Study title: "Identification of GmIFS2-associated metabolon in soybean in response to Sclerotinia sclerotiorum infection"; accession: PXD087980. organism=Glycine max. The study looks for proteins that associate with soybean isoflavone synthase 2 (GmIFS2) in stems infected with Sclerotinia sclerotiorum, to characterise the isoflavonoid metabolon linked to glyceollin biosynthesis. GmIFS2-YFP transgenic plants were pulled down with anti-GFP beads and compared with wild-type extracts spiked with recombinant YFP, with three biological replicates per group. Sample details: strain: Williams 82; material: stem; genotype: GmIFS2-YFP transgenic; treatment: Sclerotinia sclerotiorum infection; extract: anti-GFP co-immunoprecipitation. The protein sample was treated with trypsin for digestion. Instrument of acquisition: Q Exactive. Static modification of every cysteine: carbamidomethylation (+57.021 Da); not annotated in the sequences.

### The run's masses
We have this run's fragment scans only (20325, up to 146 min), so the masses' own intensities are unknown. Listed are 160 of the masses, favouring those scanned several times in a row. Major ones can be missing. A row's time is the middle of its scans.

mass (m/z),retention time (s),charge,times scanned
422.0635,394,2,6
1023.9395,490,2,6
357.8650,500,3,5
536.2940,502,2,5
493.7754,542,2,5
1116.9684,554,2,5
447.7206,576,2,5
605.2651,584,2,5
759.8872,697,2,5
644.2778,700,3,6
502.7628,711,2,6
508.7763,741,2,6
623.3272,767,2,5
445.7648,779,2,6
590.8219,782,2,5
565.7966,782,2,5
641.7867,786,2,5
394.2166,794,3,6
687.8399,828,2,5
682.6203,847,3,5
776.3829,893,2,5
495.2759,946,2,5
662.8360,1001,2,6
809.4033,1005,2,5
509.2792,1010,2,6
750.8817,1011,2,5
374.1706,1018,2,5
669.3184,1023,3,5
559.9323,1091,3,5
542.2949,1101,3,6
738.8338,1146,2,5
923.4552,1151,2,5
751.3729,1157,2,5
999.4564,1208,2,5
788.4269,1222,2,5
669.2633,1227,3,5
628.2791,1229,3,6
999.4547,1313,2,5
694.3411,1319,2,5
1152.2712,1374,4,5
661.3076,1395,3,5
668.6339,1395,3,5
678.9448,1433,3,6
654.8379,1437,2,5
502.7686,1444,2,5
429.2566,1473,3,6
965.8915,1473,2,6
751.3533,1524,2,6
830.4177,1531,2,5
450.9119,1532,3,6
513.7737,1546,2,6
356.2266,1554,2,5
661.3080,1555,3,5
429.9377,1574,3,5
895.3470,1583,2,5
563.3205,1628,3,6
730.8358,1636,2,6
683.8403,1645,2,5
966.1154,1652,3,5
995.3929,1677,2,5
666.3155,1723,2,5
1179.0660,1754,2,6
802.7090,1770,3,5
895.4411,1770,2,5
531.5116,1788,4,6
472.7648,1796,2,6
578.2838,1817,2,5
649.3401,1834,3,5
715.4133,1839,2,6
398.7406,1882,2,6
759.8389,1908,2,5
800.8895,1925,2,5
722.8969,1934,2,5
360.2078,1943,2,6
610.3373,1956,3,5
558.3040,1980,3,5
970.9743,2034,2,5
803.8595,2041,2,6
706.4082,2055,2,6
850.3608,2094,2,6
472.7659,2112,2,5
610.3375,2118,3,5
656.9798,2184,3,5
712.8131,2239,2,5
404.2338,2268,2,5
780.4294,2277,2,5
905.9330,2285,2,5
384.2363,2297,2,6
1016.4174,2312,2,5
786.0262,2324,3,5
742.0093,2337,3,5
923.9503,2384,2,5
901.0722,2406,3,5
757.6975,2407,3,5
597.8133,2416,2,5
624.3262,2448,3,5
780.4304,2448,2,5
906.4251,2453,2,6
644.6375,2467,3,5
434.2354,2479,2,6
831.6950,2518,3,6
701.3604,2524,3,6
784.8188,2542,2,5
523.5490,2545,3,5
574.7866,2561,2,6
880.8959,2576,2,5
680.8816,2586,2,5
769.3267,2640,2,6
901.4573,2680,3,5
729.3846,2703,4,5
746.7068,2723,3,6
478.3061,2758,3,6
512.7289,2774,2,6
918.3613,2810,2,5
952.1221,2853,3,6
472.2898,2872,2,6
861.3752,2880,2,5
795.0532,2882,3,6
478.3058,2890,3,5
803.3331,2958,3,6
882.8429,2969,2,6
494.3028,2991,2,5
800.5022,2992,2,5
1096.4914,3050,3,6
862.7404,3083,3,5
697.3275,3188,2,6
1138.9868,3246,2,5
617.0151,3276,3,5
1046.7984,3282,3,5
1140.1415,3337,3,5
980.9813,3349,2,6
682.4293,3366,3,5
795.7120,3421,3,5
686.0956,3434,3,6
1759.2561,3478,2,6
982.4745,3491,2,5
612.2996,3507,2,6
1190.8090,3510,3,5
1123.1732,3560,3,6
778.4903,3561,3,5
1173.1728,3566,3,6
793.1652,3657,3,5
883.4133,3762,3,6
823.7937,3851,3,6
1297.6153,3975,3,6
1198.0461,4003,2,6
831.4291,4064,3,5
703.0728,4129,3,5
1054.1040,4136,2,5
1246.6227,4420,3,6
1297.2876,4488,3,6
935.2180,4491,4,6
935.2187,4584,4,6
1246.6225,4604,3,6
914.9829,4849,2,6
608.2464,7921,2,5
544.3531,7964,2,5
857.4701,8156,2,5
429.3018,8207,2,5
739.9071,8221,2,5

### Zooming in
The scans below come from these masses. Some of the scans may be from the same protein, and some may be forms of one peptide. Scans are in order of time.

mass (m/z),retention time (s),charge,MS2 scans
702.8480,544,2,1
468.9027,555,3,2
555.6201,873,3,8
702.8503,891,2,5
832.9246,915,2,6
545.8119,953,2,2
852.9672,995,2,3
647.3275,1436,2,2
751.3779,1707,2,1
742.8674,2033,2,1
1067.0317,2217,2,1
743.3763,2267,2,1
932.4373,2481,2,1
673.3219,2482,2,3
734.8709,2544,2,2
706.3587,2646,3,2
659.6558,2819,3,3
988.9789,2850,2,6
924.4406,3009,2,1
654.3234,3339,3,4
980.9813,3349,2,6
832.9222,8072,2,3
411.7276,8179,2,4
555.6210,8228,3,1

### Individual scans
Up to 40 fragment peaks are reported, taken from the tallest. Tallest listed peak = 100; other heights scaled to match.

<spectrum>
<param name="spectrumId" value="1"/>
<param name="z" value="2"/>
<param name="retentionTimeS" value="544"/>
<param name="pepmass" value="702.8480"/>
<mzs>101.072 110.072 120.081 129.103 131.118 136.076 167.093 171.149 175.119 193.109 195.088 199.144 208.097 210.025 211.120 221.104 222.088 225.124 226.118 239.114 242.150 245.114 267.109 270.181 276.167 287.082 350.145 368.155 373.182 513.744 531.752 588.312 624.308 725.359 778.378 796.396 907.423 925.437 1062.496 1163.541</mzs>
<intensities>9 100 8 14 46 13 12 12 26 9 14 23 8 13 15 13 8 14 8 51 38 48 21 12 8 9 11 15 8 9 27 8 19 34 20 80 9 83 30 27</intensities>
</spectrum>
Matched peaks:
175.119 → y1 +R
276.167 → y2 +T
624.308 → y5 +SFN
725.359 → y6 +T
796.396 → y7 +A
925.437 → y8 +E
1062.496 → y9 +H
531.752 → y9^2+
1163.541 → y10 +T
242.150 → b2 +LQ
373.182 → y3-NH3
778.378 → y7-H2O
907.423 → y8-H2O
225.124 → b2-NH3
211.120 → internal TH-CO
221.104 → internal TH-H2O
239.114 → internal TH
267.109 → internal HE
350.145 → internal THE-H2O
368.155 → internal THE
101.072 → immonium Q
110.072 → immonium H
120.081 → immonium F
Top hit: LQTHEATSFNTR, probability 99%
Source protein: 2-hydroxyisoflavanone synthase (IFS2, Q9SWR5)

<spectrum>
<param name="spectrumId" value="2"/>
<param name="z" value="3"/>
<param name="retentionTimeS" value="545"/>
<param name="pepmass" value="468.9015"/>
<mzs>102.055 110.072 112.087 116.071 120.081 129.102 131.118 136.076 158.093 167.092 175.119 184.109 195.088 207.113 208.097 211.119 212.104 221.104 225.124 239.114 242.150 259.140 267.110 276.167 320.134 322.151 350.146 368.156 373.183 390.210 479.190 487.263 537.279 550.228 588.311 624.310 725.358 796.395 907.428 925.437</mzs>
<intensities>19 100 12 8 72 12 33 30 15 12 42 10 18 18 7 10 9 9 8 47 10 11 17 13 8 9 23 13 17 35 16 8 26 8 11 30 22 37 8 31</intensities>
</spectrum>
Same neutral mass as scan 1, in a different charge state and at about the same time. Recurring here: that scan's b2, y1, y2, y5, y6, y7 and y8.
Matched peaks:
175.119 → y1 +R
276.167 → y2 +T
390.210 → y3 +N
537.279 → y4 +F
624.310 → y5 +S
725.358 → y6 +T
796.395 → y7 +A
925.437 → y8 +E
242.150 → b2 +LQ
158.093 → y1-NH3
259.140 → y2-NH3
373.183 → y3-NH3
907.428 → y8-H2O
225.124 → b2-NH3
211.119 → internal TH-CO
221.104 → internal TH-H2O
239.114 → internal TH
267.110 → internal HE
350.146 → internal THE-H2O
368.156 → internal THE
102.055 → immonium E
110.072 → immonium H
112.087 → immonium R-NH3
120.081 → immonium F
Top hit: LQTHEATSFNTR, probability 99%
Source protein: 2-hydroxyisoflavanone synthase (IFS2, Q9SWR5)

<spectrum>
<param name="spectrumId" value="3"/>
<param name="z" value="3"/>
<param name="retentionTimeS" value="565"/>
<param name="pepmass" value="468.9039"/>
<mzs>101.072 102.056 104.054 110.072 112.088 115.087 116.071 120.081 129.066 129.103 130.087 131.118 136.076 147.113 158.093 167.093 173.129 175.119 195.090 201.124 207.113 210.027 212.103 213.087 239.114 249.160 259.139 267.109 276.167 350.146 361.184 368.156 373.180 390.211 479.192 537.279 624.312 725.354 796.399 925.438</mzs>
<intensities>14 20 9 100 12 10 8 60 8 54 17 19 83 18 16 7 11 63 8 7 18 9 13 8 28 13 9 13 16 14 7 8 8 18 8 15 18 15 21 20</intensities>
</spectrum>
Same precursor as scan 2 and at about the same time. The peaks in common include that scan's y1, y2, y3, y4, y5, y6, y7 and y8.
Matched peaks:
175.119 → y1 +R
276.167 → y2 +T
390.211 → y3 +N
537.279 → y4 +F
624.312 → y5 +S
725.354 → y6 +T
796.399 → y7 +A
925.438 → y8 +E
158.093 → y1-NH3
259.139 → y2-NH3
373.180 → y3-NH3
239.114 → internal TH
267.109 → internal HE
350.146 → internal THE-H2O
368.156 → internal THE
101.072 → immonium Q
102.056 → immonium E
110.072 → immonium H
112.088 → immonium R-NH3
120.081 → immonium F
Top hit: LQTHEATSFNTR, probability 99%
Source protein: 2-hydroxyisoflavanone synthase (IFS2, Q9SWR5)

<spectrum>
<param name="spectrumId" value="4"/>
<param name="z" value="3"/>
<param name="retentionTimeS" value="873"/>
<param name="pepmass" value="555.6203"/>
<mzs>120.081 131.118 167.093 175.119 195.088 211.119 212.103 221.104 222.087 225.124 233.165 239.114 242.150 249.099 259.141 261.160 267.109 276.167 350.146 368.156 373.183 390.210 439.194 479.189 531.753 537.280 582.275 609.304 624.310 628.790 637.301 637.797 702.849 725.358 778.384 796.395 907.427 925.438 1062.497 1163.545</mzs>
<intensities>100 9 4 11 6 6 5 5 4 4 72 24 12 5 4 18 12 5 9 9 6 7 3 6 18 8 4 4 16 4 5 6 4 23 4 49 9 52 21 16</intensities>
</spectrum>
Compared with scan 3, this peptide measures about 260.15 Da heavier. Recurring here: that scan's y1, y2, y3, y4, y5, y6, y7 and y8.
Matched peaks:
175.119 → y1 +R
276.167 → y2 +T
390.210 → y3 +N
537.280 → y4 +F
624.310 → y5 +S
725.358 → y6 +T
796.395 → y7 +A
925.438 → y8 +E
1062.497 → y9 +H
531.753 → y9^2+
1163.545 → y10 +T
582.275 → y10^2+
702.849 → y12^2+ +LQ
261.160 → b2 +LF
259.141 → y2-NH3
373.183 → y3-NH3
778.384 → y7-H2O
907.427 → y8-H2O
637.301 → y11-H2O^2+
637.797 → y11-NH3^2+
233.165 → a2
211.119 → internal TH-CO
221.104 → internal TH-H2O
239.114 → internal TH
242.150 → internal LQ
249.099 → internal HE-H2O
267.109 → internal HE
350.146 → internal THE-H2O
368.156 → internal THE
439.194 → internal THEA
120.081 → immonium F
Top hit: LFLQTHEATSFNTR, probability 99%
Source protein: 2-hydroxyisoflavanone synthase (IFS2, Q9SWR5)

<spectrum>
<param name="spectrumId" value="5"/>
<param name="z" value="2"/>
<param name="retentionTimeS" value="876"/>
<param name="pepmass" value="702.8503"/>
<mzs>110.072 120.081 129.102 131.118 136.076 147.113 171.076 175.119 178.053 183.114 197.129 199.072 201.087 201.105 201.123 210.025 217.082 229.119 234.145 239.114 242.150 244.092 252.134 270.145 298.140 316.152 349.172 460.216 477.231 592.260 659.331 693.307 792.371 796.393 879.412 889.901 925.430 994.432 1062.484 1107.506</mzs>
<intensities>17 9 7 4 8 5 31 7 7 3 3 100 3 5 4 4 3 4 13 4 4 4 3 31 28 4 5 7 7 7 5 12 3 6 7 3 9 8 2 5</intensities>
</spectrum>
Same neutral mass as scan 2, at another charge, but 6 min later. Shared peaks include that scan's b2, y1, y7 and y8.
Matched peaks:
175.119 → y1 +R
796.393 → y7
925.430 → y8 +E
1062.484 → y9 +H
242.150 → b2 +LQ
110.072 → immonium H
120.081 → immonium F
Top hit: LQTHEATSFNTR, probability 85%
Source protein: 2-hydroxyisoflavanone synthase (IFS2, Q9SWR5)

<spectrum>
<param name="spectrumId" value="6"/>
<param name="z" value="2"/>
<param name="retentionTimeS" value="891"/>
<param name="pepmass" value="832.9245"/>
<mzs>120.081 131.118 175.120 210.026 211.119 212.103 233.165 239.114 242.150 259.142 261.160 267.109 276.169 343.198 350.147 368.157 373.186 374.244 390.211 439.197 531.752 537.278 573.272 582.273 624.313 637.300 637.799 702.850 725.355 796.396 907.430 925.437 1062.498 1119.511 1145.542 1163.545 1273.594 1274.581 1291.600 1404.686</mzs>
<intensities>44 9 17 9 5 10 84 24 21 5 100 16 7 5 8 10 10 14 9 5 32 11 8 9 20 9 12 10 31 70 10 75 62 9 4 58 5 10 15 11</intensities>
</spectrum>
Same neutral mass as scan 4, at another charge and at about the same time. Recurring here: that scan's y6, y7, y8, y9, y9^2+, y10, y10^2+ and y12^2+.
Matched peaks:
175.120 → y1 +R
276.169 → y2 +T
390.211 → y3 +N
537.278 → y4 +F
624.313 → y5 +S
725.355 → y6 +T
796.396 → y7 +A
925.437 → y8 +E
1062.498 → y9 +H
531.752 → y9^2+
1163.545 → y10 +T
582.273 → y10^2+
1291.600 → y11 +Q
1404.686 → y12 +L
702.850 → y12^2+
261.160 → b2 +LF
374.244 → b3 +L
259.142 → y2-NH3
373.186 → y3-NH3
907.430 → y8-H2O
1145.542 → y10-H2O
573.272 → y10-H2O^2+
1273.594 → y11-H2O
1274.581 → y11-NH3
637.300 → y11-H2O^2+
637.799 → y11-NH3^2+
233.165 → a2
211.119 → internal TH-CO
239.114 → internal TH
242.150 → internal LQ
267.109 → internal HE
343.198 → internal LQT
350.147 → internal THE-H2O
368.157 → internal THE
439.197 → internal THEA
120.081 → immonium F
Top hit: LFLQTHEATSFNTR, probability 99%
Source protein: 2-hydroxyisoflavanone synthase (IFS2, Q9SWR5)

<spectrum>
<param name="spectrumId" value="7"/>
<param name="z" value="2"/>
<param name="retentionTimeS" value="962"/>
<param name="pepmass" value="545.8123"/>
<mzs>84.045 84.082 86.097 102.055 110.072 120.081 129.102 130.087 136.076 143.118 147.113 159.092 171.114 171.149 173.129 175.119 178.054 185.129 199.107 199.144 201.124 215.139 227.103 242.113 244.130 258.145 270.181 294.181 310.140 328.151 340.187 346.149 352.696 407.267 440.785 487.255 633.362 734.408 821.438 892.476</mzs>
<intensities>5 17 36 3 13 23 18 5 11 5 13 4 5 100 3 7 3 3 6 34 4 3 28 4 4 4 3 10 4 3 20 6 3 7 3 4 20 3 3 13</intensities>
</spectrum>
Matched peaks:
147.113 → y1 +K
294.181 → y2 +F
407.267 → y3 +L
633.362 → y5 +PE
734.408 → y6 +T
821.438 → y7 +S
892.476 → y8 +A
199.144 → b2 +VV
270.181 → b3 +A
129.102 → y1-H2O
130.087 → y1-NH3
171.149 → a2
143.118 → internal VA-CO
171.114 → internal VA
199.107 → internal TP
227.103 → internal PE
258.145 → internal VAS
310.140 → internal TPE-H2O
328.151 → internal TPE
340.187 → internal PEL
487.255 → internal PELF
84.045 → immonium E-H2O
84.082 → immonium K-NH3
86.097 → immonium L/I
102.055 → immonium E
120.081 → immonium F
Top hit: VVASTPELFK, probability 99%
Source protein: 2-hydroxyisoflavanone synthase (IFS2, Q9SWR5)

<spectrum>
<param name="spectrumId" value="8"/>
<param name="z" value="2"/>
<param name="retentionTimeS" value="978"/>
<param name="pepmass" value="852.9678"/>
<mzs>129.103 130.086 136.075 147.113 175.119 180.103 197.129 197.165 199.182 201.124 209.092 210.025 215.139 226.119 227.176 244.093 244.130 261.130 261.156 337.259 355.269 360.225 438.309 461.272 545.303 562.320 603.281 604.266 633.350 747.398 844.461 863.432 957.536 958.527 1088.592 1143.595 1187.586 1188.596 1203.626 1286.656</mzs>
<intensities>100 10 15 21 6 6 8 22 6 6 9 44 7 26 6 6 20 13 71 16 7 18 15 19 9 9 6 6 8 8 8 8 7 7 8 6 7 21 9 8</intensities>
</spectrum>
Matched peaks:
147.113 → y1 +K
261.156 → y2 +N
360.225 → y3 +V
461.272 → y4 +T
562.320 → y5 +T
633.350 → y6 +A
747.398 → y7 +N
1088.592 → y10 +DLL
1203.626 → y11 +N[Deamidated]
355.269 → b3 +KLI
958.527 → b8
1143.595 → b10 +NA
129.103 → y1-H2O
130.086 → y1-NH3
244.130 → y2-NH3
1286.656 → y12-CH4SO
337.259 → b3-H2O
438.309 → b4-CH4SO
844.461 → precursor-NH3^2+
199.182 → internal LI-CO
201.124 → internal TV
227.176 → internal LI
Top hit: KLIM[Oxidation]N[Deamidated]DLLNATTVNK, probability 90%
Source protein: 2-hydroxyisoflavanone synthase (IFS2, Q9SWR5)

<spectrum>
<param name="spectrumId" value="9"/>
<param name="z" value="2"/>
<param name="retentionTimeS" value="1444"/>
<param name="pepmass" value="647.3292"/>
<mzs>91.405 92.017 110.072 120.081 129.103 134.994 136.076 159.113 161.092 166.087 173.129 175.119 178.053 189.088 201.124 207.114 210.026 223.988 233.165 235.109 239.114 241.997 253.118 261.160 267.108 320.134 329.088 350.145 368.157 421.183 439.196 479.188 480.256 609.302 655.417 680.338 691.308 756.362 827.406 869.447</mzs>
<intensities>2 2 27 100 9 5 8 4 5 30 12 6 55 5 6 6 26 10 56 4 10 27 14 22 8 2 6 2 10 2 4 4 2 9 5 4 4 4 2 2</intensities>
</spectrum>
Compared with scan 6, this peptide measures about 371.19 Da lighter. Recurring here: scan 6's b2. Moved by the same mass: scan 6's y4 to 166.087 (y1 here), y5 to 253.118 (y2 here), y9 to 691.308 (y6 here).
Matched peaks:
166.087 → y1 +F
253.118 → y2 +S
691.308 → y6
261.160 → b2 +LF
869.447 → b7
235.109 → y2-H2O
233.165 → a2
161.092 → internal TS-CO
189.088 → internal TS
239.114 → internal TH
267.108 → internal HE
350.145 → internal THE-H2O
368.157 → internal THE
439.196 → internal THEA
480.256 → internal LQTH
110.072 → immonium H
120.081 → immonium F
Top hit: LFLQTHEATSF, probability 99%
Source protein: 2-hydroxyisoflavanone synthase (IFS2, Q9SWR5)

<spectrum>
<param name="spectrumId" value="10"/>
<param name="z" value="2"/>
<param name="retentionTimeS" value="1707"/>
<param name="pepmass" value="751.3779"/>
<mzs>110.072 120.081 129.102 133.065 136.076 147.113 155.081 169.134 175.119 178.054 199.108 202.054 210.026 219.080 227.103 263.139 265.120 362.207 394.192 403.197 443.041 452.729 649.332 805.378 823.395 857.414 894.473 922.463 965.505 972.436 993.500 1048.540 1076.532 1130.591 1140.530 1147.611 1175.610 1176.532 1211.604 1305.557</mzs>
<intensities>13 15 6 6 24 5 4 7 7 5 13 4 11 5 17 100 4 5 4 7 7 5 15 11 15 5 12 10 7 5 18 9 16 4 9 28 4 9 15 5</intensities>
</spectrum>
Matched peaks:
263.139 → y2 +PF
362.207 → y3 +V
649.332 → b5
823.395 → b7 +SS
922.463 → b8 +V
993.500 → b9 +A
1140.530 → b10 +M[Oxidation]
805.378 → b7-H2O
403.197 → b7-H2O^2+
452.729 → b8-H2O^2+
1076.532 → b10-CH4SO
1175.610 → b11-CH4SO
894.473 → a8
965.505 → a9
219.080 → internal AM[Oxidation]
265.120 → internal TY
120.081 → immonium F
136.076 → immonium Y
Top hit: RLTYDSSVAM[Oxidation]VPF, probability 90%
Source protein: 2-hydroxyisoflavanone synthase (IFS2, Q9SWR5)

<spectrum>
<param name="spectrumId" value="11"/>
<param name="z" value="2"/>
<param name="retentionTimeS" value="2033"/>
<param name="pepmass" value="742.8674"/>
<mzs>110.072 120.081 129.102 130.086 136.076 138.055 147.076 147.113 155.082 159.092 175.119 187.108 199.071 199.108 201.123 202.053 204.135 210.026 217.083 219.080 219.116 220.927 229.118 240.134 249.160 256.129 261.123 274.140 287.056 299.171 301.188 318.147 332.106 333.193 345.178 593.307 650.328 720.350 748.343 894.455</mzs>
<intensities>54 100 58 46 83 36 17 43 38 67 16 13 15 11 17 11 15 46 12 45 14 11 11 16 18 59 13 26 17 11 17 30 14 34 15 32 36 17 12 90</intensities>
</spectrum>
Matched peaks:
147.113 → y1 +K
333.193 → y2 +W
593.307 → y4 +PY
650.328 → y5 +G
894.455 → y7 +PF
274.140 → b3 +SSV
345.178 → b4 +A
129.102 → y1-H2O
130.086 → y1-NH3
256.129 → b3-H2O
147.076 → a2
155.082 → internal GP
187.108 → internal SV
219.080 → internal AM[Oxidation]
261.123 → internal PY
318.147 → internal VAM[Oxidation]
748.343 → internal PFGPYW
120.081 → immonium F
136.076 → immonium Y
159.092 → immonium W
Top hit: SSVAM[Oxidation]VPFGPYWK, probability 99%
Source protein: 2-hydroxyisoflavanone synthase (IFS2, Q9SWR5)

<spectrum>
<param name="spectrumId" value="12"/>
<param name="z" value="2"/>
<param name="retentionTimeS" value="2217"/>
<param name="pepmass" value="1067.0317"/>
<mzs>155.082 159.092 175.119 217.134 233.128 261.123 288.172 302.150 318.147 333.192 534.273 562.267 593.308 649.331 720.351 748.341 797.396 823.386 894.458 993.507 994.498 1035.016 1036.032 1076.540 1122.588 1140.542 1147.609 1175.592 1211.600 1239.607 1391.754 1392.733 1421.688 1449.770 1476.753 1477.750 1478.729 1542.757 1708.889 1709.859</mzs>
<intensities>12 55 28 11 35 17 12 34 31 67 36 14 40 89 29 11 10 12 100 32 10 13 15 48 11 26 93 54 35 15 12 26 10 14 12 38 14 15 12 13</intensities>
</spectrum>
Compared with scan 10, this peptide measures about 631.31 Da heavier. Recurring here: scan 10's b5, b7, b9 and b10. Shifted by that mass: scan 10's y2 to 894.458 (y7 here).
Matched peaks:
333.192 → y2 +WK
593.308 → y4 +PY
797.396 → y6 +FG
894.458 → y7 +P
1211.600 → y10 +AM[Oxidation]V
649.331 → b5
823.386 → b7 +SS
993.507 → b9 +VA
1140.542 → b10 +M[Oxidation]
1239.607 → b11 +V
1076.540 → b10-CH4SO
562.267 → b10-NH3^2+
1476.753 → b14-CH4SO
155.082 → internal GP
233.128 → internal PY-CO
261.123 → internal PY
302.150 → internal PFG
318.147 → internal VAM[Oxidation]
748.341 → internal PFGPYW
159.092 → immonium W
Top hit: RLTYDSSVAM[Oxidation]VPFGPYWK, probability 99%
Source protein: 2-hydroxyisoflavanone synthase (IFS2, Q9SWR5)

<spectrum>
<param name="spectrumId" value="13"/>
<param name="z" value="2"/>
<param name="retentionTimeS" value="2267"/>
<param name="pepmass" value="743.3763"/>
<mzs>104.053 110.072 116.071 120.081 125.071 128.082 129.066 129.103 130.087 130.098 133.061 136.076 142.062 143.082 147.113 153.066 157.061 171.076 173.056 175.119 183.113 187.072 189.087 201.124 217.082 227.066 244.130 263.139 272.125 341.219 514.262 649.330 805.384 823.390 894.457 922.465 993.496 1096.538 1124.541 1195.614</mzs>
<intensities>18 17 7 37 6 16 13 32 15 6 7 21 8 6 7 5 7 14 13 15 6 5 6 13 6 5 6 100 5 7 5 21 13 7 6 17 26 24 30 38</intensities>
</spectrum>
Relative to scan 10, this peptide measures about 16.00 Da lighter. Recurring here: that scan's b5, b7, b8, b9 and y2. Moved by the same mass: scan 10's b10 to 1124.541.
Matched peaks:
263.139 → y2 +PF
649.330 → b5
823.390 → b7 +SS
922.465 → b8 +V
993.496 → b9 +A
1124.541 → b10 +M
805.384 → b7-H2O
104.053 → immonium M
120.081 → immonium F
136.076 → immonium Y
Top hit: RLTYDSSVAMVPF, probability 99%
Source protein: 2-hydroxyisoflavanone synthase (IFS2, Q9SWR5)

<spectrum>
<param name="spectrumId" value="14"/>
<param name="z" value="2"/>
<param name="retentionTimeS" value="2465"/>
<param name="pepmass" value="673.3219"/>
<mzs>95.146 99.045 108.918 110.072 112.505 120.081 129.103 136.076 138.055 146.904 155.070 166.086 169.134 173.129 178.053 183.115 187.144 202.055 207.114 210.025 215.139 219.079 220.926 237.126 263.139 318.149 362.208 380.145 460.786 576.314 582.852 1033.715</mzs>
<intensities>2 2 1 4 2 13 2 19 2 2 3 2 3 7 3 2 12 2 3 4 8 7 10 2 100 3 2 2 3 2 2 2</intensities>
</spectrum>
Matched peaks:
166.086 → y1 +F
263.139 → y2 +P
362.208 → y3 +V
215.139 → b2 +LT
187.144 → a2
219.079 → internal AM[Oxidation]
318.149 → internal VAM[Oxidation]
380.145 → internal TYD
120.081 → immonium F
136.076 → immonium Y
Top hit: LTYDSSVAM[Oxidation]VPF, probability 40%
Source protein: 2-hydroxyisoflavanone synthase (IFS2, Q9SWR5), if the peptide is right

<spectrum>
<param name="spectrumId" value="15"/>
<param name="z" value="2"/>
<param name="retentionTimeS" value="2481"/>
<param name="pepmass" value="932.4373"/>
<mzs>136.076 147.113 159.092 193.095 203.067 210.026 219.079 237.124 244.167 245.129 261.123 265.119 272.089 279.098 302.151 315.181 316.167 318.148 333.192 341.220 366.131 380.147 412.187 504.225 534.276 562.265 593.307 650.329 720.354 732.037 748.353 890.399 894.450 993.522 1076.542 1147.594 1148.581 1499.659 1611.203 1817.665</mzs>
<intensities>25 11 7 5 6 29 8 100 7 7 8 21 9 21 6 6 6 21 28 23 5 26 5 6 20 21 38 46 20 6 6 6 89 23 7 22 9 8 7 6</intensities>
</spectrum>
Relative to scan 12, the neutral mass is about 269.19 Da lighter. The peaks in common include scan 12's y2, y4 and y7. Shifted by that mass: that scan's b5 to 380.147 (b3 here).
Matched peaks:
147.113 → y1 +K
333.192 → y2 +W
593.307 → y4 +PY
650.329 → y5 +G
894.450 → y7 +PF
993.522 → y8 +V
265.119 → b2 +TY
380.147 → b3 +D
315.181 → y2-H2O
316.167 → y2-NH3
562.265 → y9-NH3^2+
1147.594 → y10-CH4SO
237.124 → a2
203.067 → internal DS
219.079 → internal AM[Oxidation]
245.129 → internal PF
261.123 → internal PY
279.098 → internal YD
302.151 → internal PFG
318.148 → internal VAM[Oxidation]
366.131 → internal YDS
504.225 → internal GPYW
136.076 → immonium Y
159.092 → immonium W
Top hit: TYDSSVAM[Oxidation]VPFGPYWK, probability 99%
Source protein: 2-hydroxyisoflavanone synthase (IFS2, Q9SWR5)

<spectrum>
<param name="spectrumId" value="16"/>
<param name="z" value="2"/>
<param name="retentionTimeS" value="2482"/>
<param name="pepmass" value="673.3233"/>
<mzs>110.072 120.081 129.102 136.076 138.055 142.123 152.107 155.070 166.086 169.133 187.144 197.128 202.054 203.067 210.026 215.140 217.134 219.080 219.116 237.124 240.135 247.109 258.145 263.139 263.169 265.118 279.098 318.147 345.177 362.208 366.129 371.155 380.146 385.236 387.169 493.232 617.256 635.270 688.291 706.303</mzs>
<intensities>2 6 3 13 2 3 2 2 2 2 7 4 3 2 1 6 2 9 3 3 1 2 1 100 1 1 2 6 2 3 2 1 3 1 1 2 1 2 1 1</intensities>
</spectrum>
Against scan 10, this peptide measures about 156.11 Da lighter. The peaks in common include scan 10's y2 and y3. Moved by the same mass: scan 10's b5 to 493.232 (b4 here).
Matched peaks:
166.086 → y1 +F
263.139 → y2 +P
362.208 → y3 +V
215.140 → b2 +LT
493.232 → b4 +YD
197.128 → b2-H2O
187.144 → a2
203.067 → internal DS
219.080 → internal AM[Oxidation]
219.116 → internal M[Oxidation]V-CO
237.124 → internal TY-CO
240.135 → internal SVA-H2O
247.109 → internal M[Oxidation]V
258.145 → internal SVA
265.118 → internal TY
279.098 → internal YD
318.147 → internal VAM[Oxidation]
345.177 → internal SSVA
366.129 → internal YDS
380.146 → internal TYD
120.081 → immonium F
136.076 → immonium Y
Top hit: LTYDSSVAM[Oxidation]VPF, probability 60%
Source protein: 2-hydroxyisoflavanone synthase (IFS2, Q9SWR5), if the peptide is right

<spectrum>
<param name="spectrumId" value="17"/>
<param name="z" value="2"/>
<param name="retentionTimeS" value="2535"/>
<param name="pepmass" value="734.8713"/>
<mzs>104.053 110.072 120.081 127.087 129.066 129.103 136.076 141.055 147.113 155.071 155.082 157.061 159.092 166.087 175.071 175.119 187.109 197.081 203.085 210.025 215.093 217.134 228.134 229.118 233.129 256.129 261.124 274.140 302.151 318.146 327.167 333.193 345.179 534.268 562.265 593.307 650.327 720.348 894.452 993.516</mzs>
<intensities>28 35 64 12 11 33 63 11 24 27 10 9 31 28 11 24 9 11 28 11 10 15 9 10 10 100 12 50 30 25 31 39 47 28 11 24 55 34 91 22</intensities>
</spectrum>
Compared with scan 11, the neutral mass is about 15.99 Da lighter. The peaks in common include scan 11's b3, b4, y1, y2, y4, y5 and y7.
Matched peaks:
147.113 → y1 +K
333.193 → y2 +W
593.307 → y4 +PY
650.327 → y5 +G
894.452 → y7 +PF
993.516 → y8 +V
175.071 → b2 +SS
274.140 → b3 +V
345.179 → b4 +A
129.103 → y1-H2O
157.061 → b2-H2O
256.129 → b3-H2O
327.167 → b4-H2O
127.087 → internal GP-CO
155.082 → internal GP
187.109 → internal SV
203.085 → internal AM
233.129 → internal PY-CO
261.124 → internal PY
302.151 → internal VAM
318.146 → internal GPY
562.265 → internal PFGPY
104.053 → immonium M
120.081 → immonium F
136.076 → immonium Y
159.092 → immonium W
Top hit: SSVAMVPFGPYWK, probability 99%
Source protein: 2-hydroxyisoflavanone synthase (IFS2, Q9SWR5)

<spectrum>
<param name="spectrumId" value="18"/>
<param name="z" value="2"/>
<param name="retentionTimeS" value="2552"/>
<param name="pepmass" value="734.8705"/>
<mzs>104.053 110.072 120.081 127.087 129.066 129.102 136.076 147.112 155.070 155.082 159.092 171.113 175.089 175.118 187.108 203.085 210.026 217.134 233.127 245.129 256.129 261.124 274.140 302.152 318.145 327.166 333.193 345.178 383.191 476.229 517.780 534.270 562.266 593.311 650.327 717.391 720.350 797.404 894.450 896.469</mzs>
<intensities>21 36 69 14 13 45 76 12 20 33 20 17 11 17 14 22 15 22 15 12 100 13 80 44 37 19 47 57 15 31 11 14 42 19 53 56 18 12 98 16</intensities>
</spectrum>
Same precursor as scan 17 and at about the same time. Shared peaks include scan 17's b3, b4, y1, y2, y4, y5 and y7.
Matched peaks:
147.112 → y1 +K
333.193 → y2 +W
593.311 → y4 +PY
650.327 → y5 +G
797.404 → y6 +F
894.450 → y7 +P
274.140 → b3 +SSV
345.178 → b4 +A
129.102 → y1-H2O
256.129 → b3-H2O
327.166 → b4-H2O
127.087 → internal GP-CO
155.082 → internal GP
171.113 → internal VA
175.089 → internal AM-CO
187.108 → internal SV
203.085 → internal AM
217.134 → internal PF-CO
233.127 → internal PY-CO
245.129 → internal PF
261.124 → internal PY
302.152 → internal VAM
318.145 → internal GPY
562.266 → internal PFGPY
104.053 → immonium M
120.081 → immonium F
136.076 → immonium Y
159.092 → immonium W
Top hit: SSVAMVPFGPYWK, probability 98%
Source protein: 2-hydroxyisoflavanone synthase (IFS2, Q9SWR5)

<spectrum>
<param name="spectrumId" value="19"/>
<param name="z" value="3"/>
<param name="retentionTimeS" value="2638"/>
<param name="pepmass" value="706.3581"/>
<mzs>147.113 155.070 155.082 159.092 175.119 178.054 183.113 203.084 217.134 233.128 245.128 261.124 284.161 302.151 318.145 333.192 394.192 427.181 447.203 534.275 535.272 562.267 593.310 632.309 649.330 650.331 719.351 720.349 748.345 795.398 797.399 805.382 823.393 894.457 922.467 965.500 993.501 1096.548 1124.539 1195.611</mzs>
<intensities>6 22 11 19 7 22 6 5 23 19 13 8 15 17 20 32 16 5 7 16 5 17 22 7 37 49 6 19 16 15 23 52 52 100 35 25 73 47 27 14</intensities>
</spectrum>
Against scan 12, the neutral mass is about 16.00 Da lighter. Shared peaks include scan 12's b5, b7, b9, y2, y4, y6 and y7. Moved by the same mass: scan 12's b10 to 1124.539.
Matched peaks:
147.113 → y1 +K
333.192 → y2 +W
593.310 → y4 +PY
650.331 → y5 +G
797.399 → y6 +F
894.457 → y7 +P
649.330 → b5
823.393 → b7 +SS
922.467 → b8 +V
993.501 → b9 +A
1124.539 → b10 +M
632.309 → b5-NH3
805.382 → b7-H2O
795.398 → a7
965.500 → a9
1096.548 → a10
155.082 → internal GP
203.084 → internal AM
217.134 → internal PF-CO
233.128 → internal PY-CO
245.128 → internal PF
261.124 → internal PY
302.151 → internal PFG
318.145 → internal GPY
447.203 → internal PYW
562.267 → internal PFGPY
748.345 → internal PFGPYW
159.092 → immonium W
Top hit: RLTYDSSVAMVPFGPYWK, probability 99%
Source protein: 2-hydroxyisoflavanone synthase (IFS2, Q9SWR5)

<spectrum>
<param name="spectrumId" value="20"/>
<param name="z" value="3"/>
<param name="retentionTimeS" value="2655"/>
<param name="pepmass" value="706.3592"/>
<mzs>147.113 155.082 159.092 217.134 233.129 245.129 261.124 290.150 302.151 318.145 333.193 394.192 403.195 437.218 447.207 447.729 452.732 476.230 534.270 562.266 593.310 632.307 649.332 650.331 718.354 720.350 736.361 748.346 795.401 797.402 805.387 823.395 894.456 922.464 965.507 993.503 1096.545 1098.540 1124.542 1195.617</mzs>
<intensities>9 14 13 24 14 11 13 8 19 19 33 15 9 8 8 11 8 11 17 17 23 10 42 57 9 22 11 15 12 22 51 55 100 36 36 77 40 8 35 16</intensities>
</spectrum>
Same precursor as scan 19 and at about the same time. Recurring here: that scan's b9, b10, y1, y2, y4, y5, y6 and y7.
Matched peaks:
147.113 → y1 +K
333.193 → y2 +W
593.310 → y4 +PY
650.331 → y5 +G
797.402 → y6 +F
894.456 → y7 +P
447.729 → y7^2+
649.332 → b5
736.361 → b6 +S
823.395 → b7 +S
922.464 → b8 +V
993.503 → b9 +A
1124.542 → b10 +M
632.307 → b5-NH3
718.354 → b6-H2O
805.387 → b7-H2O
403.195 → b7-H2O^2+
452.732 → b8-H2O^2+
795.401 → a7
965.507 → a9
1096.545 → a10
155.082 → internal GP
217.134 → internal PF-CO
233.129 → internal PY-CO
245.129 → internal PF
261.124 → internal PY
302.151 → internal PFG
318.145 → internal GPY
447.207 → internal PYW
562.266 → internal PFGPY
748.346 → internal PFGPYW
159.092 → immonium W
Top hit: RLTYDSSVAMVPFGPYWK, probability 99%
Source protein: 2-hydroxyisoflavanone synthase (IFS2, Q9SWR5)

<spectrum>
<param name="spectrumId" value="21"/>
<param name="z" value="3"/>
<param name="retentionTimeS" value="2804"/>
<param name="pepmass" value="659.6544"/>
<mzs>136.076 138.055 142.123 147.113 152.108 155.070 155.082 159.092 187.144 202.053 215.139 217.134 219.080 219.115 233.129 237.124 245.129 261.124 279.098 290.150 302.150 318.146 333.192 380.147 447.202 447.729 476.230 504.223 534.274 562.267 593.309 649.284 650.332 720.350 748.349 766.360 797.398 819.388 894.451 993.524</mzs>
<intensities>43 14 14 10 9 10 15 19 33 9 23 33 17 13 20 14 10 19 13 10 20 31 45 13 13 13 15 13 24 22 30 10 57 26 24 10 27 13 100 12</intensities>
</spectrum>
Relative to scan 15, this peptide measures about 113.08 Da heavier. Shared peaks include that scan's y1, y2, y4, y5, y7 and y8.
Matched peaks:
147.113 → y1 +K
333.192 → y2 +W
593.309 → y4 +PY
650.332 → y5 +G
797.398 → y6 +F
894.451 → y7 +P
447.729 → y7^2+
993.524 → y8 +V
215.139 → b2 +LT
766.360 → b7
562.267 → y9-NH3^2+
649.284 → b6-H2O
748.349 → b7-H2O
819.388 → b8-H2O
187.144 → a2
155.082 → internal GP
217.134 → internal PF-CO
219.080 → internal AM[Oxidation]
233.129 → internal PY-CO
245.129 → internal PF
261.124 → internal PY
279.098 → internal YD
302.150 → internal PFG
318.146 → internal VAM[Oxidation]
380.147 → internal TYD
447.202 → internal PYW
504.223 → internal GPYW
136.076 → immonium Y
159.092 → immonium W
Top hit: LTYDSSVAM[Oxidation]VPFGPYWK, probability 99%
Source protein: 2-hydroxyisoflavanone synthase (IFS2, Q9SWR5)

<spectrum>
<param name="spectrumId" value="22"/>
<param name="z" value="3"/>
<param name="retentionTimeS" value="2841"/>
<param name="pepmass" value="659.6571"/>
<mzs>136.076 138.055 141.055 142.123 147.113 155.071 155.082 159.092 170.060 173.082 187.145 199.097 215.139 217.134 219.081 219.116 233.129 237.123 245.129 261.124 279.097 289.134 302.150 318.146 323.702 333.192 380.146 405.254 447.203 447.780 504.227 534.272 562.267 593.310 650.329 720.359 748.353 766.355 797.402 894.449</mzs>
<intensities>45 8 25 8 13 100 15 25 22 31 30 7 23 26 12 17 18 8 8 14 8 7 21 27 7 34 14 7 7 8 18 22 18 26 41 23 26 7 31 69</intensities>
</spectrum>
Same precursor as scan 21. The peaks in common include scan 21's b2, b7, y1, y2, y4, y5, y6 and y7.
Matched peaks:
147.113 → y1 +K
333.192 → y2 +W
593.310 → y4 +PY
650.329 → y5 +G
797.402 → y6 +F
894.449 → y7 +P
215.139 → b2 +LT
766.355 → b7
562.267 → y9-NH3^2+
748.353 → b7-H2O
187.145 → a2
155.082 → internal GP
217.134 → internal PF-CO
219.081 → internal AM[Oxidation]
233.129 → internal PY-CO
245.129 → internal PF
261.124 → internal PY
279.097 → internal YD
302.150 → internal PFG
318.146 → internal VAM[Oxidation]
380.146 → internal TYD
447.203 → internal PYW
504.227 → internal GPYW
136.076 → immonium Y
159.092 → immonium W
Top hit: LTYDSSVAM[Oxidation]VPFGPYWK, probability 99%
Source protein: 2-hydroxyisoflavanone synthase (IFS2, Q9SWR5)

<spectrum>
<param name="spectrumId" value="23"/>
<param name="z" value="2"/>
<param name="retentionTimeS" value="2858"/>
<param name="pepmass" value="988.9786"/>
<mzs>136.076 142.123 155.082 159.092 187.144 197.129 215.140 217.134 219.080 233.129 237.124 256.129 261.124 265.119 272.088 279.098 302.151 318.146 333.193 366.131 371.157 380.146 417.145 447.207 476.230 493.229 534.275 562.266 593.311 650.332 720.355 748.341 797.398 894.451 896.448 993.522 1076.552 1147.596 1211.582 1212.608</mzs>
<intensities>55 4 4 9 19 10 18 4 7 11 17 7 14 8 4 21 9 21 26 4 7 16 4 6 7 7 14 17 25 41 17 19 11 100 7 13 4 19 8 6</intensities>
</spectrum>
The same neutral mass as scan 21, in a different charge state. Recurring here: that scan's b2, y2, y4, y5, y6, y7 and y8.
Matched peaks:
333.193 → y2 +WK
593.311 → y4 +PY
650.332 → y5 +G
797.398 → y6 +F
894.451 → y7 +P
993.522 → y8 +V
1211.582 → y10 +AM[Oxidation]
215.140 → b2 +LT
493.229 → b4 +YD
1076.552 → y9-CH4SO
562.266 → y9-NH3^2+
1147.596 → y10-CH4SO
197.129 → b2-H2O
187.144 → a2
155.082 → internal GP
219.080 → internal AM[Oxidation]
233.129 → internal PY-CO
237.124 → internal TY-CO
261.124 → internal PY
265.119 → internal TY
279.098 → internal YD
302.151 → internal PFG
318.146 → internal VAM[Oxidation]
366.131 → internal YDS
380.146 → internal TYD
447.207 → internal PYW
136.076 → immonium Y
159.092 → immonium W
Top hit: LTYDSSVAM[Oxidation]VPFGPYWK, probability 99%
Source protein: 2-hydroxyisoflavanone synthase (IFS2, Q9SWR5)

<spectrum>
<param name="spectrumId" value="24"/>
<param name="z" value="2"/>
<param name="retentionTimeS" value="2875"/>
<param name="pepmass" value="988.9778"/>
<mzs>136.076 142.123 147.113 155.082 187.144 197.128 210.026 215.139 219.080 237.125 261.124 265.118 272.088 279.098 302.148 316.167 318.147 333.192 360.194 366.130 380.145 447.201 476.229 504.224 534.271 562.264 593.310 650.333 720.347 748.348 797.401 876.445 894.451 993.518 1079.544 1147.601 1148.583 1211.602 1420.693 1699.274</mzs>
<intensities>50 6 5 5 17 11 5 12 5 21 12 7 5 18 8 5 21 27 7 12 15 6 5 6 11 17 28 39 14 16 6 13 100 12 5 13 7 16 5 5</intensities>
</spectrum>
Same neutral mass as scan 21, at another charge. The peaks in common include that scan's b2, y1, y2, y4, y5, y6, y7 and y8.
Matched peaks:
147.113 → y1 +K
333.192 → y2 +W
593.310 → y4 +PY
650.333 → y5 +G
797.401 → y6 +F
894.451 → y7 +P
993.518 → y8 +V
1211.602 → y10 +AM[Oxidation]
215.139 → b2 +LT
316.167 → y2-NH3
562.264 → y9-NH3^2+
1147.601 → y10-CH4SO
197.128 → b2-H2O
360.194 → b3-H2O
748.348 → b7-H2O
187.144 → a2
155.082 → internal GP
219.080 → internal AM[Oxidation]
237.125 → internal TY-CO
261.124 → internal PY
265.118 → internal TY
279.098 → internal YD
302.148 → internal PFG
318.147 → internal VAM[Oxidation]
366.130 → internal YDS
380.145 → internal TYD
447.201 → internal PYW
504.224 → internal GPYW
136.076 → immonium Y
Top hit: LTYDSSVAM[Oxidation]VPFGPYWK, probability 99%
Source protein: 2-hydroxyisoflavanone synthase (IFS2, Q9SWR5)

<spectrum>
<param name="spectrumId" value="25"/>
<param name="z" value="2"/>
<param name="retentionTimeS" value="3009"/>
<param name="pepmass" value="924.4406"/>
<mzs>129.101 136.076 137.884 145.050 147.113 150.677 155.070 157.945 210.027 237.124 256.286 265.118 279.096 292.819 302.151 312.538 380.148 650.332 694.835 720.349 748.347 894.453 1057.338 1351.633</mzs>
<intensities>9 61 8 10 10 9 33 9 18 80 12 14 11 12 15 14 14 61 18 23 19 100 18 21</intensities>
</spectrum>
Against scan 15, this peptide measures about 15.99 Da lighter. Shared peaks include that scan's b2, b3, y1, y5 and y7.
Matched peaks:
147.113 → y1 +K
650.332 → y5
894.453 → y7 +PF
265.118 → b2 +TY
380.148 → b3 +D
129.101 → y1-H2O
237.124 → a2
279.096 → internal YD
302.151 → internal PFG
748.347 → internal PFGPYW
136.076 → immonium Y
Top hit: TYDSSVAMVPFGPYWK, probability 85%
Source protein: 2-hydroxyisoflavanone synthase (IFS2, Q9SWR5)

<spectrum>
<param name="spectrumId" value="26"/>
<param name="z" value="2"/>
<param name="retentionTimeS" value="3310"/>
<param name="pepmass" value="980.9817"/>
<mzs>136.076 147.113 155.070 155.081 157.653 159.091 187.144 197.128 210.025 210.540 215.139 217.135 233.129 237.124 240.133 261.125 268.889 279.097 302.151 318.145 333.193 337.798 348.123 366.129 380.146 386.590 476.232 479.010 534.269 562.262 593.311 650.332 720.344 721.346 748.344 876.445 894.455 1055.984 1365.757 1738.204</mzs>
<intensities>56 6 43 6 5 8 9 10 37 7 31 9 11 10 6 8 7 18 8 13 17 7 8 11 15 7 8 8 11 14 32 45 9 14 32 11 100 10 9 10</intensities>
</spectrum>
Relative to scan 24, the neutral mass is about 15.99 Da lighter. Recurring here: scan 24's b2, y1, y2, y4, y5 and y7.
Matched peaks:
147.113 → y1 +K
333.193 → y2 +W
593.311 → y4 +PY
650.332 → y5 +G
894.455 → y7 +PF
215.139 → b2 +LT
197.128 → b2-H2O
187.144 → a2
155.081 → internal GP
233.129 → internal PY-CO
261.125 → internal PY
279.097 → internal YD
302.151 → internal PFG
318.145 → internal GPY
348.123 → internal YDS-H2O
366.129 → internal YDS
380.146 → internal TYD
748.344 → internal PFGPYW
136.076 → immonium Y
159.091 → immonium W
Top hit: LTYDSSVAMVPFGPYWK, probability 90%
Source protein: 2-hydroxyisoflavanone synthase (IFS2, Q9SWR5)

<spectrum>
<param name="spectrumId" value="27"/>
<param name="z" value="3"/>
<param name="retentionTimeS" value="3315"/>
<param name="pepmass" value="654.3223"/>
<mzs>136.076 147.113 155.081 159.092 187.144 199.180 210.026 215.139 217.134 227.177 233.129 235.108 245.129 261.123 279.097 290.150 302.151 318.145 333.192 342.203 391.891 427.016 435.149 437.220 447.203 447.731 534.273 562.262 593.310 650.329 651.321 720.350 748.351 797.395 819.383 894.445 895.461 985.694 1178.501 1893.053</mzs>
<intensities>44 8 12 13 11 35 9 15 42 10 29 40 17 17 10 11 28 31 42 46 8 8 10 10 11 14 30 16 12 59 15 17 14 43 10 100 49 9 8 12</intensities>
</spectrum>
Same neutral mass as scan 26, at another charge and at about the same time. The peaks in common include scan 26's b2, y1, y2, y4, y5 and y7.
Matched peaks:
147.113 → y1 +K
333.192 → y2 +W
593.310 → y4 +PY
650.329 → y5 +G
797.395 → y6 +F
894.445 → y7 +P
447.731 → y7^2+
215.139 → b2 +LT
748.351 → b7-H2O
819.383 → b8-H2O
187.144 → a2
155.081 → internal GP
217.134 → internal PF-CO
233.129 → internal PY-CO
245.129 → internal PF
261.123 → internal PY
279.097 → internal YD
302.151 → internal VAM
318.145 → internal GPY
447.203 → internal PYW
562.262 → internal PFGPY
136.076 → immonium Y
159.092 → immonium W
Top hit: LTYDSSVAMVPFGPYWK, probability 90%
Source protein: 2-hydroxyisoflavanone synthase (IFS2, Q9SWR5)

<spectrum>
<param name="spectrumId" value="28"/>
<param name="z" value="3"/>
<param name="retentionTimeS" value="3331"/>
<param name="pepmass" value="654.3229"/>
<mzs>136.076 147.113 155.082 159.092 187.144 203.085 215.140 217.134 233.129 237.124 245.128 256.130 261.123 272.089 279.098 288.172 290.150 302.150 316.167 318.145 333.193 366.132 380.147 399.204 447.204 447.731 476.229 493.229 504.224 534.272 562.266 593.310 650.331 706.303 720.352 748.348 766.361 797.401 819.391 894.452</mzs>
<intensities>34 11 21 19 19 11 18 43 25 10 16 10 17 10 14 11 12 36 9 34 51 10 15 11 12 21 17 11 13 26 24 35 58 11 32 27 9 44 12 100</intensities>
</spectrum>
Same precursor as scan 27 and at about the same time. Shared peaks include scan 27's b2, y1, y2, y4, y5, y6, y7 and y7^2+.
Matched peaks:
147.113 → y1 +K
333.193 → y2 +W
593.310 → y4 +PY
650.331 → y5 +G
797.401 → y6 +F
399.204 → y6^2+
894.452 → y7 +P
447.731 → y7^2+
215.140 → b2 +LT
493.229 → b4 +YD
766.361 → b7 +SSV
316.167 → y2-NH3
748.348 → b7-H2O
819.391 → b8-H2O
187.144 → a2
155.082 → internal GP
203.085 → internal AM
217.134 → internal PF-CO
233.129 → internal PY-CO
245.128 → internal PF
261.123 → internal PY
279.098 → internal YD
302.150 → internal PFG
318.145 → internal GPY
366.132 → internal YDS
380.147 → internal TYD
447.204 → internal PYW
504.224 → internal GPYW
562.266 → internal PFGPY
136.076 → immonium Y
159.092 → immonium W
Top hit: LTYDSSVAMVPFGPYWK, probability 99%
Source protein: 2-hydroxyisoflavanone synthase (IFS2, Q9SWR5)

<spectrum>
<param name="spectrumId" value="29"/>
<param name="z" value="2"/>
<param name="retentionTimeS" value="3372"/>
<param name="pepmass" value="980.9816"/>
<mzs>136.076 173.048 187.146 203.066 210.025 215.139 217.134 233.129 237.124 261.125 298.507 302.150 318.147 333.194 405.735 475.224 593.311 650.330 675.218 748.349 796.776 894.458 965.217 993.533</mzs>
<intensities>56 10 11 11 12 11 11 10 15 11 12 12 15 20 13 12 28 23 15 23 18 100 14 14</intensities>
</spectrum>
The same precursor as scan 26. Shared peaks include scan 26's b2, y2, y4, y5 and y7.
Matched peaks:
333.194 → y2 +WK
593.311 → y4 +PY
650.330 → y5 +G
894.458 → y7 +PF
993.533 → y8 +V
215.139 → b2 +LT
475.224 → b4-H2O
748.349 → b7-H2O
187.146 → a2
203.066 → internal DS
233.129 → internal PY-CO
261.125 → internal PY
302.150 → internal PFG
318.147 → internal GPY
136.076 → immonium Y
Top hit: LTYDSSVAMVPFGPYWK, probability 90%
Source protein: 2-hydroxyisoflavanone synthase (IFS2, Q9SWR5)

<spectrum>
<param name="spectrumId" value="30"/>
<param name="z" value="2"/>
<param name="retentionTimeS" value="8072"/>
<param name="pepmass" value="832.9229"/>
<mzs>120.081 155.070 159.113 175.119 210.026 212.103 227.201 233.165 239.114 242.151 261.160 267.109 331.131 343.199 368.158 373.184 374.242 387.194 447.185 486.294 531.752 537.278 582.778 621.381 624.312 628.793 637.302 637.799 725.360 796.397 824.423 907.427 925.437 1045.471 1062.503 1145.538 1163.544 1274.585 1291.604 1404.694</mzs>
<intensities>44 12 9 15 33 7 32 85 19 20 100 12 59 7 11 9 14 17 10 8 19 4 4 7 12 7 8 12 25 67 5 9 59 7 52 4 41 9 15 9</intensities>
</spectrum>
Same precursor as scan 6, but 120 min later. Shared peaks include that scan's y6, y7, y8, y9, y9^2+, y10, y11 and y12.
Matched peaks:
175.119 → y1 +R
537.278 → y4 +FNT
624.312 → y5 +S
725.360 → y6 +T
796.397 → y7 +A
925.437 → y8 +E
1062.503 → y9 +H
531.752 → y9^2+
1163.544 → y10 +T
1291.604 → y11 +Q
1404.694 → y12 +L
261.160 → b2 +LF
374.242 → b3 +L
373.184 → y3-NH3
907.427 → y8-H2O
1045.471 → y9-NH3
1145.538 → y10-H2O
1274.585 → y11-NH3
637.302 → y11-H2O^2+
637.799 → y11-NH3^2+
233.165 → a2
239.114 → internal TH
242.151 → internal LQ
267.109 → internal HE
343.199 → internal LQT
368.158 → internal THE
120.081 → immonium F
Top hit: LFLQTHEATSFNTR, probability 99%
Source protein: 2-hydroxyisoflavanone synthase (IFS2, Q9SWR5)

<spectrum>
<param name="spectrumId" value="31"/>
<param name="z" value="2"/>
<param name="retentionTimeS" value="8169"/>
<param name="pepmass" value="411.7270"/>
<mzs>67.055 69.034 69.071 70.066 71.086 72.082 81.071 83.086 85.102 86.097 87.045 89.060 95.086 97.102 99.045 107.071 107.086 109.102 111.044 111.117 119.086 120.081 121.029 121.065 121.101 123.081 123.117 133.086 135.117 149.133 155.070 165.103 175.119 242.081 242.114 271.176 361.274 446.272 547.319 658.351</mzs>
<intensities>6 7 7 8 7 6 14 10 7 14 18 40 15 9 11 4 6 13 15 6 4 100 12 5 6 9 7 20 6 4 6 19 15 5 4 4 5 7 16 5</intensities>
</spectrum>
Matched peaks:
175.119 → y1 +R
446.272 → y4 +SAI
547.319 → y5 +T
271.176 → y2-NH3
658.351 → y6-NH3
86.097 → immonium L/I
120.081 → immonium F
Top hit: FQTSAIR, probability 98%
Source protein: 2-hydroxyisoflavanone synthase (IFS2, Q9SWR5)

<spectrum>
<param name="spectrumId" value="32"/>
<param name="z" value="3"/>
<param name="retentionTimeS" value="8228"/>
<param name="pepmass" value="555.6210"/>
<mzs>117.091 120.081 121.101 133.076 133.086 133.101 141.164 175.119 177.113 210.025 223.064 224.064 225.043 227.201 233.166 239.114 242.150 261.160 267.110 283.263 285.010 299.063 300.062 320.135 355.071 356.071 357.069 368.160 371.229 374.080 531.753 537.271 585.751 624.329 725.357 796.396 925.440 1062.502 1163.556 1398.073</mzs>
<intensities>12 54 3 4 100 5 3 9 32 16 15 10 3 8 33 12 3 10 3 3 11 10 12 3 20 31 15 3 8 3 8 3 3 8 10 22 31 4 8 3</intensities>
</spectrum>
The same precursor as scan 4, but 123 min later. The peaks in common include that scan's y1, y4, y6, y7, y8, y9, y9^2+ and y10.
Matched peaks:
175.119 → y1 +R
537.271 → y4 +FNT
725.357 → y6 +TS
796.396 → y7 +A
925.440 → y8 +E
1062.502 → y9 +H
531.753 → y9^2+
1163.556 → y10 +T
261.160 → b2 +LF
233.166 → a2
368.160 → internal THE
120.081 → immonium F
Top hit: LFLQTHEATSFNTR, probability 99%
Source protein: 2-hydroxyisoflavanone synthase (IFS2, Q9SWR5)

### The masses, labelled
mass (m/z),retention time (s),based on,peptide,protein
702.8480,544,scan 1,LQTHEATSFNTR,IFS2
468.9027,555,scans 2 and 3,LQTHEATSFNTR,IFS2
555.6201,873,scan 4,LFLQTHEATSFNTR,IFS2
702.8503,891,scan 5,LQTHEATSFNTR,IFS2
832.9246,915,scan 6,LFLQTHEATSFNTR,IFS2
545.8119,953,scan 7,VVASTPELFK,IFS2
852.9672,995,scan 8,KLIM[Oxidation]N[Deamidated]DLLNATTVNK,IFS2
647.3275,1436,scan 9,LFLQTHEATSF,IFS2
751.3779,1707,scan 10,RLTYDSSVAM[Oxidation]VPF,IFS2
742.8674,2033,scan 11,SSVAM[Oxidation]VPFGPYWK,IFS2
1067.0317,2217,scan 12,RLTYDSSVAM[Oxidation]VPFGPYWK,IFS2
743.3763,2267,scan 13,RLTYDSSVAMVPF,IFS2
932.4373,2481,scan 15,TYDSSVAM[Oxidation]VPFGPYWK,IFS2
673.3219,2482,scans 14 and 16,LTYDSSVAM[Oxidation]VPF (uncertain),"IFS2, if the peptide is right"
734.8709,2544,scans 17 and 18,SSVAMVPFGPYWK,IFS2
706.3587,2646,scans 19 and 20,RLTYDSSVAMVPFGPYWK,IFS2
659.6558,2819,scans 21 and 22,LTYDSSVAM[Oxidation]VPFGPYWK,IFS2
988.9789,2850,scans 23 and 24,LTYDSSVAM[Oxidation]VPFGPYWK,IFS2
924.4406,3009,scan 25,TYDSSVAMVPFGPYWK,IFS2
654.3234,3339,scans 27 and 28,LTYDSSVAMVPFGPYWK,IFS2
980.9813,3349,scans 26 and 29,LTYDSSVAMVPFGPYWK,IFS2
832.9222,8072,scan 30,LFLQTHEATSFNTR,IFS2
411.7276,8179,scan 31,FQTSAIR,IFS2
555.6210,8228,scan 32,LFLQTHEATSFNTR,IFS2

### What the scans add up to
- Scans 1, 2, 3, 4, 5, 6, 7, 8, 9, 10, 11, 12, 13, 15, 17, 18, 19, 20, 21, 22, 23, 24, 25, 26, 27, 28, 29, 30, 31 and 32: 11 peptides of 2-hydroxyisoflavanone synthase (IFS2, Q9SWR5). These scans cover residues 81-129 and 133-147 of its 521 residues. Scans 14 and 16 may belong here too.